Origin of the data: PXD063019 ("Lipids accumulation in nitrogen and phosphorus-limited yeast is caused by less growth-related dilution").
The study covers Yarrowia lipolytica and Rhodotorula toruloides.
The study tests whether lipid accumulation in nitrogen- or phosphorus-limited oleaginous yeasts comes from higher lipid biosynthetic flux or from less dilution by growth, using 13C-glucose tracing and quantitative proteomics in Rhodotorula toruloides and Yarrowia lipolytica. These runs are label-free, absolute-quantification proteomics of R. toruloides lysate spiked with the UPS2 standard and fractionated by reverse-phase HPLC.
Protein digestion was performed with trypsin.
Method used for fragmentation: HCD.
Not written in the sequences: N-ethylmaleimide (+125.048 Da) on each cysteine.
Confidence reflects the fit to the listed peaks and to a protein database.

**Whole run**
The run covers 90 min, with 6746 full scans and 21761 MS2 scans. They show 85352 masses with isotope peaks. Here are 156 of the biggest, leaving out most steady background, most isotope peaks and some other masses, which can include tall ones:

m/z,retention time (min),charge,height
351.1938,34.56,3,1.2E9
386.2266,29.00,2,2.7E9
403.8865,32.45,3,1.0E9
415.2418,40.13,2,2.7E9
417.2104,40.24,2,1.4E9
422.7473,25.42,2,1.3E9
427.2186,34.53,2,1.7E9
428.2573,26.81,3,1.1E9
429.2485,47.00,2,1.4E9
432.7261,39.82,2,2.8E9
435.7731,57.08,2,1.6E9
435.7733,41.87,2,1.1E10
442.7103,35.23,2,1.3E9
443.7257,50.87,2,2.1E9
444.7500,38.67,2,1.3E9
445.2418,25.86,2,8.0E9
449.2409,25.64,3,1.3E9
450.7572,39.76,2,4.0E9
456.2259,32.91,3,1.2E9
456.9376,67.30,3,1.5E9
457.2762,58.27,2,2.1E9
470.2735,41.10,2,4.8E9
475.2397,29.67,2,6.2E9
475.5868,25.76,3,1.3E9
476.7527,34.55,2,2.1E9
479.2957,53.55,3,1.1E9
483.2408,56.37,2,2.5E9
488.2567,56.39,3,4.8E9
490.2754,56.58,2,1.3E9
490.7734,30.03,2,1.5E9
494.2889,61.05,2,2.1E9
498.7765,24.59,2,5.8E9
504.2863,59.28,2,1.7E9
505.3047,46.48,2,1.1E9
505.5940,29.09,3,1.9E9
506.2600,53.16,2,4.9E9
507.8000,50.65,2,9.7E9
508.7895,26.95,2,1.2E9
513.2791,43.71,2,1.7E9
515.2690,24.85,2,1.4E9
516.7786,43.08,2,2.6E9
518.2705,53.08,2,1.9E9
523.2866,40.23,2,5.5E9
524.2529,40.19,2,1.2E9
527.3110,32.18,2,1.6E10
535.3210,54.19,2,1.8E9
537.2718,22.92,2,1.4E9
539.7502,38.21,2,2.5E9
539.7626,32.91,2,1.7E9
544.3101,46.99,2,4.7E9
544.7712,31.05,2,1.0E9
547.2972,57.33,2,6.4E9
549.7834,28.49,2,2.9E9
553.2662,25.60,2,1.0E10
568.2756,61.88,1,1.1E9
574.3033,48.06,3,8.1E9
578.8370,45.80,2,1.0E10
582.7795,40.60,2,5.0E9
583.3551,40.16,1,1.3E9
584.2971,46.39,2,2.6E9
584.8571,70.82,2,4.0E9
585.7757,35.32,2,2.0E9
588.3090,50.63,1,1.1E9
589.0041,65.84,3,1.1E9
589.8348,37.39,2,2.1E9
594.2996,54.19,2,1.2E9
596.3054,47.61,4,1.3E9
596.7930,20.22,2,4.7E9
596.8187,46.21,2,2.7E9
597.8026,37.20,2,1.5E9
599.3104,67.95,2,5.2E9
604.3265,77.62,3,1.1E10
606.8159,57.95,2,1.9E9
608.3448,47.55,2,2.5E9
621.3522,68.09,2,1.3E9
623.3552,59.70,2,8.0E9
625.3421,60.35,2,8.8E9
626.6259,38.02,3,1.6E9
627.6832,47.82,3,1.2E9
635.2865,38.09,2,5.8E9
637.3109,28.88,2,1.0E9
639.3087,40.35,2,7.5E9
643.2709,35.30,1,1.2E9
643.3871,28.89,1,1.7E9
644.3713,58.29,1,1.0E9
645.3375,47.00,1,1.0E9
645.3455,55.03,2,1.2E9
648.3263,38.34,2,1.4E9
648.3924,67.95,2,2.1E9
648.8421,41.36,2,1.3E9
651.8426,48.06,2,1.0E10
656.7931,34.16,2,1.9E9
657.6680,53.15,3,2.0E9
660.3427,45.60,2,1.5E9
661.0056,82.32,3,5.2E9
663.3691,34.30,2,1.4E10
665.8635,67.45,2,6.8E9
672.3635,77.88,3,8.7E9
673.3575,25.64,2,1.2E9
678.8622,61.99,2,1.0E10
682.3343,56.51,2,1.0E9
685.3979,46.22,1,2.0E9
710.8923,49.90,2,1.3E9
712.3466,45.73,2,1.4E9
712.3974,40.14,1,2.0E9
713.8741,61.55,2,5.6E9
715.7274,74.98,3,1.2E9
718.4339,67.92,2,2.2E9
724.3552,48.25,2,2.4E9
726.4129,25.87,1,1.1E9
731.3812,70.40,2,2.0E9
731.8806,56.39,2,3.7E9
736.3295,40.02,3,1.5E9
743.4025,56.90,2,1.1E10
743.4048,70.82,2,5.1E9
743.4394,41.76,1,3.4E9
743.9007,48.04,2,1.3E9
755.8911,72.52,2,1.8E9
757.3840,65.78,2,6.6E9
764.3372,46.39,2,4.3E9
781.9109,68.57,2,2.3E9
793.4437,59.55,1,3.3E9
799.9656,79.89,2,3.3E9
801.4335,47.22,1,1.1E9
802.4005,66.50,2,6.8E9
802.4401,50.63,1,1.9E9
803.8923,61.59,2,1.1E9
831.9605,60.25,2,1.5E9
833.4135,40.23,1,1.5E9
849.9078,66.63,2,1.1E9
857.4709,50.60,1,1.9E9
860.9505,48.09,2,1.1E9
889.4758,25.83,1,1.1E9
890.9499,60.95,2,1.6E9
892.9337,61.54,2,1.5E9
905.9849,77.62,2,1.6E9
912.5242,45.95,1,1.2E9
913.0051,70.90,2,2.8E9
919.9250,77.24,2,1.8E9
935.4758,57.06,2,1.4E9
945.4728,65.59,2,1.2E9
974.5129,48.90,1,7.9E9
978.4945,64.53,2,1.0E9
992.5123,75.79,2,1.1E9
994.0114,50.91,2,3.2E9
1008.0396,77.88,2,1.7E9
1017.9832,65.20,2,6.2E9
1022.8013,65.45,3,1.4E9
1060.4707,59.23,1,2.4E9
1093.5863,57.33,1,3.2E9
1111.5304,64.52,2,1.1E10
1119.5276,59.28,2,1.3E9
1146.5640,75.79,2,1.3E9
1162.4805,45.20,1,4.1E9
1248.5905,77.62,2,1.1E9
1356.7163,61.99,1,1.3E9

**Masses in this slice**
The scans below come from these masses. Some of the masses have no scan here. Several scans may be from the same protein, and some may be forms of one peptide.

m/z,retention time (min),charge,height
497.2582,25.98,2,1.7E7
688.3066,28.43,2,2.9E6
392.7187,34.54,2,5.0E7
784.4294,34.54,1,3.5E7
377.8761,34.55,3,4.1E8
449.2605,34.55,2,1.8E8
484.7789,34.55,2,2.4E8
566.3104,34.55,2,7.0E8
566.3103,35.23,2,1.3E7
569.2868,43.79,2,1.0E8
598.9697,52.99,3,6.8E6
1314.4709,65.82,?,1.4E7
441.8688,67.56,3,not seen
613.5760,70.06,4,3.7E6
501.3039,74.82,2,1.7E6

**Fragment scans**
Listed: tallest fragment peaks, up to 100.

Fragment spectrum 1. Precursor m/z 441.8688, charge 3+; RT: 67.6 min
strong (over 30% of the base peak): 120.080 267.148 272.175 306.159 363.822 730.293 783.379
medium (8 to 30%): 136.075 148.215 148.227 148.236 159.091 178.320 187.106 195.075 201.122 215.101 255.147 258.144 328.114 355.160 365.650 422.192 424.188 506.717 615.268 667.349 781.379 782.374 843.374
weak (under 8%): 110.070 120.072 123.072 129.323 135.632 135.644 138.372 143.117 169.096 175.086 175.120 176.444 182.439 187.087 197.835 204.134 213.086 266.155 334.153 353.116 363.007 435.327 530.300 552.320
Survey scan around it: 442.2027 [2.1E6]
Best match: FFWIDGHDMR (confident)
Protein: Laccase (AAT19DRAFT_9364, A0A2T0A206)
Assignments:
ion	m/z
y1+	175.12
y2+	306.16
y5+	615.27
y6+	730.29
y6++	365.65
y7+	843.37
y7++	422.19
y8-NH3++	506.72
a2+	267.15
internal-FW	334.15
imm H	110.07
imm F	120.08
imm W	159.09

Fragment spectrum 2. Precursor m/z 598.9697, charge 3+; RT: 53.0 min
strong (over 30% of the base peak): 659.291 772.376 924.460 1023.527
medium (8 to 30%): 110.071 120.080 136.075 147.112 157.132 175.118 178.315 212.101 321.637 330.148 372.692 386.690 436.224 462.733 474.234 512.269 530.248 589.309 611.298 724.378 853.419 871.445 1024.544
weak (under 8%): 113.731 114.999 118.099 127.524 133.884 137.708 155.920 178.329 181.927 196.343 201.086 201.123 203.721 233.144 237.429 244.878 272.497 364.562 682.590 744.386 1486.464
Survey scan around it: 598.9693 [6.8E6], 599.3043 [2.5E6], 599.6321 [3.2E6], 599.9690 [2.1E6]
Best match: MRGGQEIVAELHCVK (confident)
Protein: DNA-directed RNA polymerases I and III subunit RPAC1 (FGENESH: predicted gene_13.171, A0A0K3CPU6)
Assignments:
ion	m/z
y1+	147.11
y3+	474.23
y4+	611.30
y5+	724.38
y6+	853.42
y7+	924.46
y7++	462.73
y8+	1023.53
y8++	512.27
b5+	530.25
b6+	659.29
b6++	330.15
b7+	772.38
b7++	386.69
b8+	871.45
b8++	436.22
b6-NH3++	321.64
internal-AE	201.09
imm H	110.07

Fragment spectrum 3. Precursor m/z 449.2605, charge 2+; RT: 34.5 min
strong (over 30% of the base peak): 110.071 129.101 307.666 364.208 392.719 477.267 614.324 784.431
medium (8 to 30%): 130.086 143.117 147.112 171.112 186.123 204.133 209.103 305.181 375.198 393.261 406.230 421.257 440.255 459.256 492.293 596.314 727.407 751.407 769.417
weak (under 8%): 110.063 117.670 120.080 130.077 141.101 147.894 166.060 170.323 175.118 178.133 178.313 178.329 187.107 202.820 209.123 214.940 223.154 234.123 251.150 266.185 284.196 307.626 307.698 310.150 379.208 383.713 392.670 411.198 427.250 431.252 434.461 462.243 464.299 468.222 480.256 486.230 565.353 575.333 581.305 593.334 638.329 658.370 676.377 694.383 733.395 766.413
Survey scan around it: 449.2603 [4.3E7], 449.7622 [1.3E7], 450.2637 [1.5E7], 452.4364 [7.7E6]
Best match: LGLHATTGK (confident)
Protein: Small COPII coat GTPase SAR1 (Rt10032_c09g3971, A0A511KKG3)
Assignments:
ion	m/z
y1+	147.11
y2+	204.13
y3+	305.18
y4+	406.23
y5+	477.27
y6+	614.32
y6++	307.67
y7+	727.41
y7++	364.21
y8+	784.43
y8++	392.72
b2+	171.11
b3+	284.20
b4+	421.26
b5+	492.29
b6+	593.33
b7+	694.38
b8+	751.41
y1-H2O+	129.10
y1-NH3+	130.09
y2-H2O+	186.12
y2-NH3+	187.11
y5-H2O+	459.26
y6-H2O+	596.31
y8-H2O+	766.41
y8-H2O++	383.71
b3-H2O+	266.19
b6-H2O+	575.33
b7-H2O+	676.38
b8-H2O+	733.40
a2+	143.12
a4+	393.26
a5+	464.30
p-H2O++	440.26
internal-HA	209.10
internal-LH-CO	223.15
internal-LH	251.15
internal-HAT	310.15
internal-GLHA	379.21
internal-HATT	411.20
imm H	110.07

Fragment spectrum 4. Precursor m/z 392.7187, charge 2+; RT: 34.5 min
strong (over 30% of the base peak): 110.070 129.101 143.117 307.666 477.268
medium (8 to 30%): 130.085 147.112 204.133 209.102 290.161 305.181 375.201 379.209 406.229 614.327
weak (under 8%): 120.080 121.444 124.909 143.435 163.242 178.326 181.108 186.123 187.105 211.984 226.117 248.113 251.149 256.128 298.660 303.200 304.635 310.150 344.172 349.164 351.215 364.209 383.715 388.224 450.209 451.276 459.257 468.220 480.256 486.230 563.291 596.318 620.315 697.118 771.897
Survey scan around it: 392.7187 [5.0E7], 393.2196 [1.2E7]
Compared with scan 3, this peptide measures about 113.08 Da lighter. The two peak together, so the shorter may have broken off the longer in the ion source. Recurring here: that scan's y1+, y2+, y3+, y4+, y5+, y6+, y6++ and y7++. Shifted by that mass: that scan's b5+ to 379.21 (b4+ here), b6+ to 480.26 (b5+ here).
Best match: GLHATTGK (confident)
Protein: Small COPII coat GTPase SAR1 (Rt10032_c09g3971, A0A511KKG3)
Assignments:
ion	m/z
y1+	147.11
y2+	204.13
y3+	305.18
y4+	406.23
y5+	477.27
y6+	614.33
y6++	307.67
y7++	364.21
b4+	379.21
b5+	480.26
y1-H2O+	129.10
y1-NH3+	130.09
y2-H2O+	186.12
y2-NH3+	187.11
y4-H2O+	388.22
y5-H2O+	459.26
y6-H2O+	596.32
y6-H2O++	298.66
b3-H2O+	290.16
b6-H2O+	563.29
b7-H2O+	620.32
a2+	143.12
a4+	351.22
p-H2O++	383.72
internal-HA-CO	181.11
internal-HA	209.10
internal-LH	251.15
internal-HAT	310.15
imm H	110.07

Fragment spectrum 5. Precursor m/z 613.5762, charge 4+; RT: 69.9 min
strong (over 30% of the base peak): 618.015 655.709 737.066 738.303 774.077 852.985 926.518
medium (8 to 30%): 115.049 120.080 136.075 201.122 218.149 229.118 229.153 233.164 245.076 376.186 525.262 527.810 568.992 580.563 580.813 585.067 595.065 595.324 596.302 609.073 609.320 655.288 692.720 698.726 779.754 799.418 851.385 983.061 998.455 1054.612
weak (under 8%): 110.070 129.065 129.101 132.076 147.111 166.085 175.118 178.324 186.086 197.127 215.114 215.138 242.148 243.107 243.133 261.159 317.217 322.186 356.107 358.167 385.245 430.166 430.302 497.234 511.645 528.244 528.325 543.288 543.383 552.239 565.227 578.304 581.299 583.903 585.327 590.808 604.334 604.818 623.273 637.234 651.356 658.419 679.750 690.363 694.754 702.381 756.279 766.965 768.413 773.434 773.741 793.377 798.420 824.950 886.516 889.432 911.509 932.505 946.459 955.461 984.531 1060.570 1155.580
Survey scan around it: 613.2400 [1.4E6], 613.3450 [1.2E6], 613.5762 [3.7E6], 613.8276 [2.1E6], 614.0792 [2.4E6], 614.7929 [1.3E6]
Best match: GGQDELFGDRPPKPAIDDILVAK (confident)
Protein: DNA-directed RNA polymerases I and III subunit RPAC1 (FGENESH: predicted gene_13.171, A0A0K3CPU6)
Assignments:
ion	m/z
y1+	147.11
y2+	218.15
y3+	317.22
y4+	430.30
y5+	543.38
y6+	658.42
y7+	773.43
y8+	886.52
y10+	1054.61
y10++	527.81
y14++	766.97
y14+++	511.65
y16++	852.99
y16+++	568.99
y17++	926.52
y17+++	618.02
y18++	983.06
y18+++	655.71
y19+++	698.73
y20+++	737.07
y21+++	779.75
y21++++	585.07
b2+	115.05
b3+	243.11
y1-H2O+	129.10
y2-NH3+	201.12
b18-NH3++	946.46
a3+	215.11
p-H2O++++	609.07
p-NH3++++	609.32
internal-GQ	186.09
internal-EL-CO	215.14
internal-ID	229.12
internal-LF-CO	233.16
internal-EL	243.13
internal-DE	245.08
internal-LF	261.16
imm F	120.08

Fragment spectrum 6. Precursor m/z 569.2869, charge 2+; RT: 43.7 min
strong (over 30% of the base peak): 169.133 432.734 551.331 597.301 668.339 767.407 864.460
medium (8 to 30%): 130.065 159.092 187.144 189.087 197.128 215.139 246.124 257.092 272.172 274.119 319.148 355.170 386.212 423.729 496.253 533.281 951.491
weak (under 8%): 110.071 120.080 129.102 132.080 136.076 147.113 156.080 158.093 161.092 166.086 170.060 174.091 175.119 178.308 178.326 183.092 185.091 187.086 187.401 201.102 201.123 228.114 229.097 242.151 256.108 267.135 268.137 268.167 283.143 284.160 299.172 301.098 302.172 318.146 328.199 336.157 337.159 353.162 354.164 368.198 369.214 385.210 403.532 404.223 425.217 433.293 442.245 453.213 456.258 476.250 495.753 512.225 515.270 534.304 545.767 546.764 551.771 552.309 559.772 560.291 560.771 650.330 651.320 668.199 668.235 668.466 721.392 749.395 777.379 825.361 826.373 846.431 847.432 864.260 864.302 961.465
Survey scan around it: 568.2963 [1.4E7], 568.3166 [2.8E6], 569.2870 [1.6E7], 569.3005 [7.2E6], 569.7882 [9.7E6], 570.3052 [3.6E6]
Best match: WSPVATASYR (confident)
Protein: DNA-directed RNA polymerases I and III subunit RPAC1 (FGENESH: predicted gene_13.171, A0A0K3CPU6)
Assignments:
ion	m/z
y1+	175.12
y3+	425.22
y4+	496.25
y5+	597.30
y6+	668.34
y7+	767.41
y8+	864.46
y8++	432.73
y9+	951.49
y9++	476.25
b2+	274.12
y1-NH3+	158.09
y6-H2O+	650.33
y7-H2O+	749.40
y8-NH3+	847.43
y8-H2O++	423.73
b2-H2O+	256.11
b3-H2O+	353.16
a2+	246.12
p-NH3++	560.77
internal-PV-CO	169.13
internal-SP	185.09
internal-PV	197.13
internal-PVA	268.17
internal-SPV	284.16
internal-PVAT	369.21
imm Y	136.08
imm W	159.09

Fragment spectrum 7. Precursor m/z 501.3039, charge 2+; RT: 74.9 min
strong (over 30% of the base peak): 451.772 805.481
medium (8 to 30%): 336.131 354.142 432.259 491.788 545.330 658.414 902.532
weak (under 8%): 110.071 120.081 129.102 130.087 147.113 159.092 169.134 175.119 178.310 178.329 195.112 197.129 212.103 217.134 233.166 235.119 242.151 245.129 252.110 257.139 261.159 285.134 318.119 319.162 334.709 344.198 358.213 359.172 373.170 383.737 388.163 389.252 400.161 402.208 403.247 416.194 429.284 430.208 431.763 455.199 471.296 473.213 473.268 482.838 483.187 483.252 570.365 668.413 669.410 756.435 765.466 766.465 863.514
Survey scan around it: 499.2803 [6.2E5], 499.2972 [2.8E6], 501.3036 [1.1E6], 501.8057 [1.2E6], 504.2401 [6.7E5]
Best match: VPFLILGN(+0.98)K (probable)
Protein: Small COPII coat GTPase SAR1 (Rt10032_c09g3971, A0A511KKG3)
Assignments:
ion	m/z
y1+	147.11
y3+	319.16
y5+	545.33
y6+	658.41
y7+	805.48
y7++	403.25
y8+	902.53
y8++	451.77
b2+	197.13
b3+	344.20
b5+	570.37
y1-H2O+	129.10
y1-NH3+	130.09
a2+	169.13
internal-PF-CO	217.13
internal-FL-CO	233.17
internal-PF	245.13
internal-FL	261.16
internal-PFL	358.21
internal-PFLI	471.30
imm F	120.08

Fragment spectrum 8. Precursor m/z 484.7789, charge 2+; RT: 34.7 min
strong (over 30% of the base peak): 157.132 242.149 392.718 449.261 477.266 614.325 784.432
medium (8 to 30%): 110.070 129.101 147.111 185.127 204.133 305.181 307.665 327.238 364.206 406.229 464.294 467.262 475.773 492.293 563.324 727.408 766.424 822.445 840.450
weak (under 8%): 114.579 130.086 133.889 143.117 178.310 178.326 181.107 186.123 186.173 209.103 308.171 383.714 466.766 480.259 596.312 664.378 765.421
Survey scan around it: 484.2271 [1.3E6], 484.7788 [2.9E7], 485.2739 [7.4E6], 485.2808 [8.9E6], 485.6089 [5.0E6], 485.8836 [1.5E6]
Compared with scan 3, the neutral mass is about 71.04 Da heavier. The two peak together, so the shorter may have broken off the longer in the ion source. Shared peaks include scan 3's y4+, y5+, y6+, y6++, y7+, y7++, y8+ and y8++. Moved by the same mass: scan 3's b2+ to 242.15 (b3+ here), b4+ to 492.29 (b5+ here), b5+ to 563.32 (b6+ here), b6+ to 664.38 (b7+ here), b7+ to 765.42 (b8+ here).
Best match: ALGLHATTGK (confident)
Protein: Small COPII coat GTPase SAR1 (Rt10032_c09g3971, A0A511KKG3)
Assignments:
ion	m/z
y1+	147.11
y2+	204.13
y3+	305.18
y4+	406.23
y5+	477.27
y6+	614.33
y6++	307.67
y7+	727.41
y7++	364.21
y8+	784.43
y8++	392.72
y9++	449.26
b2+	185.13
b3+	242.15
b5+	492.29
b6+	563.32
b7+	664.38
b8+	765.42
b9+	822.45
y1-H2O+	129.10
y1-NH3+	130.09
y2-H2O+	186.12
y6-H2O+	596.31
y8-H2O+	766.42
y8-H2O++	383.71
a2+	157.13
a5+	464.29
p-H2O++	475.77
internal-HA-CO	181.11
internal-HA	209.10
internal-GLH	308.17
imm H	110.07

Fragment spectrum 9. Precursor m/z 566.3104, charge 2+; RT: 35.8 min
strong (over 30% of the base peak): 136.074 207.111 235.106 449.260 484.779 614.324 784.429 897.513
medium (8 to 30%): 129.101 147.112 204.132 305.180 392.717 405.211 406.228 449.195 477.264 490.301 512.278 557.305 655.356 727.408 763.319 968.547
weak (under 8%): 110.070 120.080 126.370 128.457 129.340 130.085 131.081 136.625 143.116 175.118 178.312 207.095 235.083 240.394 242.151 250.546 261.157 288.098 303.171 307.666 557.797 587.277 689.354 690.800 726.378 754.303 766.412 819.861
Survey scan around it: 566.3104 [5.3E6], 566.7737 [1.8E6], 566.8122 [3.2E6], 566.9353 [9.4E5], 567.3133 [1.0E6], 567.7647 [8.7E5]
Compared with scan 8, this peptide measures about 163.06 Da heavier. Recurring here: scan 8's y4+, y5+, y6+, y6++, y7+, y8+, y8++ and y9++. Shifted by that mass: scan 8's b3+ to 405.21 (b4+ here), b5+ to 655.36 (b6+ here).
Best match: YALGLHATTGK (confident)
Protein: Small COPII coat GTPase SAR1 (Rt10032_c09g3971, A0A511KKG3)
Assignments:
ion	m/z
y1+	147.11
y2+	204.13
y3+	305.18
y4+	406.23
y5+	477.26
y6+	614.32
y6++	307.67
y7+	727.41
y8+	784.43
y8++	392.72
y9+	897.51
y9++	449.26
y10+	968.55
y10++	484.78
b2+	235.11
b4+	405.21
b6+	655.36
y1-H2O+	129.10
y1-NH3+	130.09
y8-H2O+	766.41
a2+	207.11
p-H2O++	557.31
p-NH3++	557.80
internal-ALG	242.15
imm H	110.07
imm Y	136.07

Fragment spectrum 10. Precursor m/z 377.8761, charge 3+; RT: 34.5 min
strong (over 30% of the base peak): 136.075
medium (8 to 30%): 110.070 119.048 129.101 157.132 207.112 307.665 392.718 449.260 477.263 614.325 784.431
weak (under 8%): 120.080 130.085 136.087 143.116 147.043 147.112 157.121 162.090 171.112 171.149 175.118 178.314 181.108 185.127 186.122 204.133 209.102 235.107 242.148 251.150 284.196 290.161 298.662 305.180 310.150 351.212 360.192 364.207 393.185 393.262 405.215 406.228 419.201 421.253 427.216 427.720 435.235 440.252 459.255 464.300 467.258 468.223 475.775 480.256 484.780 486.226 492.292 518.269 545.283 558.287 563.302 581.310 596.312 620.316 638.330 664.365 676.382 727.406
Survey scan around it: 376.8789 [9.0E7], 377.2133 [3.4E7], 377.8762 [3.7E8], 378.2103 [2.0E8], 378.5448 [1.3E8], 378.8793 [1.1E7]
The same neutral mass as scan 9, in a different charge state. Shared peaks include that scan's y5+, y6+, y6++, y7+, y8+, y8++, y9++ and y10++.
Best match: YALGLHATTGK (confident)
Protein: Small COPII coat GTPase SAR1 (Rt10032_c09g3971, A0A511KKG3)
Assignments:
ion	m/z
y1+	147.11
y2+	204.13
y3+	305.18
y4+	406.23
y5+	477.26
y6+	614.33
y6++	307.67
y7+	727.41
y7++	364.21
y8+	784.43
y8++	392.72
y9++	449.26
y10++	484.78
b2+	235.11
b4+	405.22
y1-H2O+	129.10
y1-NH3+	130.09
y2-H2O+	186.12
y5-H2O+	459.26
y6-H2O+	596.31
y6-H2O++	298.66
y9-H2O++	440.25
y10-H2O++	475.78
a2+	207.11
internal-LG-CO	143.12
internal-AL-CO	157.13
internal-LG	171.11
internal-HA-CO	181.11
internal-AL	185.13
internal-HA	209.10
internal-ALG	242.15
internal-LH	251.15
internal-LGL	284.20
internal-HAT	310.15
internal-LGLH	421.25
imm H	110.07
imm Y	136.08

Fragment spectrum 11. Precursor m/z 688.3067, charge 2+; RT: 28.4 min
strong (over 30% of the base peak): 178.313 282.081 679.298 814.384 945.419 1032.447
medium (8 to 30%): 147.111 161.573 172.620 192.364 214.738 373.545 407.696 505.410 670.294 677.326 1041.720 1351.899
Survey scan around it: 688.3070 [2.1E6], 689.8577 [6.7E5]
Best match: GGTQSMHEELMR (probable)
Protein: BRCT domain containing protein (Rt10032_c02g1012, A0A511KAH3)
Assignments:
ion	m/z
y5+	677.33
y6+	814.38
y6++	407.70
y7+	945.42
y8+	1032.45
p-H2O++	679.30

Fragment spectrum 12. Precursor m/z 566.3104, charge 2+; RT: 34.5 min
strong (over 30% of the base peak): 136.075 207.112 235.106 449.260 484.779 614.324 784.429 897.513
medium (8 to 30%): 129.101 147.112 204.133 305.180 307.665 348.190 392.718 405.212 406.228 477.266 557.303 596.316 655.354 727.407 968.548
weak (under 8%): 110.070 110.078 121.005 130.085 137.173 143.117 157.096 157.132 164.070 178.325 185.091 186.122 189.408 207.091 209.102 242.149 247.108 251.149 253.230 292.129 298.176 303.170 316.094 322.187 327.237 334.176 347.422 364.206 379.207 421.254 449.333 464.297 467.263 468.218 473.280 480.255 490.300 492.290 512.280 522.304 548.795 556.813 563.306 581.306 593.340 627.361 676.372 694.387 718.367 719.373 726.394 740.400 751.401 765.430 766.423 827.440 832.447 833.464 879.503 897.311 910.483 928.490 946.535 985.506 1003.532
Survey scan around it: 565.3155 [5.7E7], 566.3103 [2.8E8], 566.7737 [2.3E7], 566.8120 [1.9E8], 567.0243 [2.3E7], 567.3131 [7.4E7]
Same precursor as scan 9. The peaks in common include scan 9's y6++, y7+, y8+, y8++, y9+, y9++, y10+ and y10++.
Best match: YALGLHATTGK (confident)
Protein: Small COPII coat GTPase SAR1 (Rt10032_c09g3971, A0A511KKG3)
Assignments:
ion	m/z
y1+	147.11
y2+	204.13
y3+	305.18
y4+	406.23
y5+	477.27
y6+	614.32
y6++	307.67
y7+	727.41
y7++	364.21
y8+	784.43
y8++	392.72
y9+	897.51
y9++	449.26
y10+	968.55
y10++	484.78
b2+	235.11
b3+	348.19
b4+	405.21
b6+	655.35
b7+	726.39
b8+	827.44
b9+	928.49
b10+	985.51
y1-H2O+	129.10
y1-NH3+	130.09
y2-H2O+	186.12
y6-H2O+	596.32
y8-H2O+	766.42
y9-H2O+	879.50
b9-H2O+	910.48
a2+	207.11
a6+	627.36
p-H2O++	557.30
internal-HA	209.10
internal-ALG	242.15
internal-LH	251.15
internal-LHA	322.19
internal-GLHA	379.21
internal-LGLH	421.25
imm H	110.07
imm Y	136.08

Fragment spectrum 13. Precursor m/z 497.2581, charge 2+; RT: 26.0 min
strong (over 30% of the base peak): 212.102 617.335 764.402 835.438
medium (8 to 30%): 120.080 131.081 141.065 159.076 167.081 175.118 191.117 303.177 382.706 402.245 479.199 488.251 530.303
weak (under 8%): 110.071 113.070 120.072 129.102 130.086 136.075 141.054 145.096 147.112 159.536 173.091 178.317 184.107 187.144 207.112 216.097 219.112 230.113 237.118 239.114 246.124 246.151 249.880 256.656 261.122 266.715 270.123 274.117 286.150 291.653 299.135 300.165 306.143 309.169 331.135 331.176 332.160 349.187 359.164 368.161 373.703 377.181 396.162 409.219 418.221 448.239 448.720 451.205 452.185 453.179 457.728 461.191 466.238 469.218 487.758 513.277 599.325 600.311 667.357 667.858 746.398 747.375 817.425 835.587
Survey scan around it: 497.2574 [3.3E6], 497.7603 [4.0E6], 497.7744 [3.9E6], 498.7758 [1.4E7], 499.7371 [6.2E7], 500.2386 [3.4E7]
Best match: GTAFSQVQR (confident)
Protein: BRCT domain containing protein (Rt10032_c02g1012, A0A511KAH3)
Assignments:
ion	m/z
y1+	175.12
y2+	303.18
y3+	402.25
y4+	530.30
y5+	617.34
y5++	309.17
y6+	764.40
y6++	382.71
y7+	835.44
y7++	418.22
b2+	159.08
b3+	230.11
b4+	377.18
y2-NH3+	286.15
y4-NH3+	513.28
y5-H2O+	599.33
y5-NH3+	600.31
y5-H2O++	300.17
y6-H2O+	746.40
y6-NH3+	747.38
y6-H2O++	373.70
y7-H2O+	817.43
y7-H2O++	409.22
b2-H2O+	141.07
b3-H2O+	212.10
a2+	131.08
a4+	349.19
p-H2O++	488.25
internal-TA-CO	145.10
internal-TA	173.09
internal-AF-CO	191.12
internal-SQ	216.10
internal-AF	219.11
internal-AFS	306.14
imm F	120.08

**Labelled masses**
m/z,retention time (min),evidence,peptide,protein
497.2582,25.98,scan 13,GTAFSQVQR,BRCT domain containing protein (A0A511KAH3)
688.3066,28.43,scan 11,GGTQSMHEELMR,BRCT domain containing protein (A0A511KAH3)
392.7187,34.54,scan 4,GLHATTGK,Small COPII coat GTPase SAR1 (A0A511KKG3)
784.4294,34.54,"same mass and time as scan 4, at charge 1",GLHATTGK,Small COPII coat GTPase SAR1 (A0A511KKG3)
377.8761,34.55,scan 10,YALGLHATTGK,Small COPII coat GTPase SAR1 (A0A511KKG3)
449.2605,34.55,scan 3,LGLHATTGK,Small COPII coat GTPase SAR1 (A0A511KKG3)
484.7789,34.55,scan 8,ALGLHATTGK,Small COPII coat GTPase SAR1 (A0A511KKG3)
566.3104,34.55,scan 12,YALGLHATTGK,Small COPII coat GTPase SAR1 (A0A511KKG3)
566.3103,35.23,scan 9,YALGLHATTGK,Small COPII coat GTPase SAR1 (A0A511KKG3)
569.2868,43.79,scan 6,WSPVATASYR,DNA-directed RNA polymerases I and III subunit RPAC1 (A0A0K3CPU6)
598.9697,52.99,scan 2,MRGGQEIVAELHCVK,DNA-directed RNA polymerases I and III subunit RPAC1 (A0A0K3CPU6)
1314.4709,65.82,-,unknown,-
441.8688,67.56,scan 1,FFWIDGHDMR,Laccase (A0A2T0A206)
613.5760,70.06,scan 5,GGQDELFGDRPPKPAIDDILVAK,DNA-directed RNA polymerases I and III subunit RPAC1 (A0A0K3CPU6)
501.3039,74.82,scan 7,VPFLILGN(+0.98)K,Small COPII coat GTPase SAR1 (A0A511KKG3)

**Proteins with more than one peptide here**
- Scans 2, 5 and 6: 3 peptides of DNA-directed RNA polymerases I and III subunit RPAC1 (FGENESH: predicted gene_13.171, A0A0K3CPU6). These scans cover residues 216-253 and 262-271 of its 797 residues.
- Scans 3, 4, 7, 8, 9, 10 and 12: 5 peptides of Small COPII coat GTPase SAR1 (Rt10032_c09g3971, A0A511KKG3). These scans cover residues 169-177 and 191-201 of its 236 residues.
- Scans 11 and 13: 2 peptides of BRCT domain containing protein (Rt10032_c02g1012, A0A511KAH3). These scans cover residues 654-665 and 980-988 of its 1130 residues.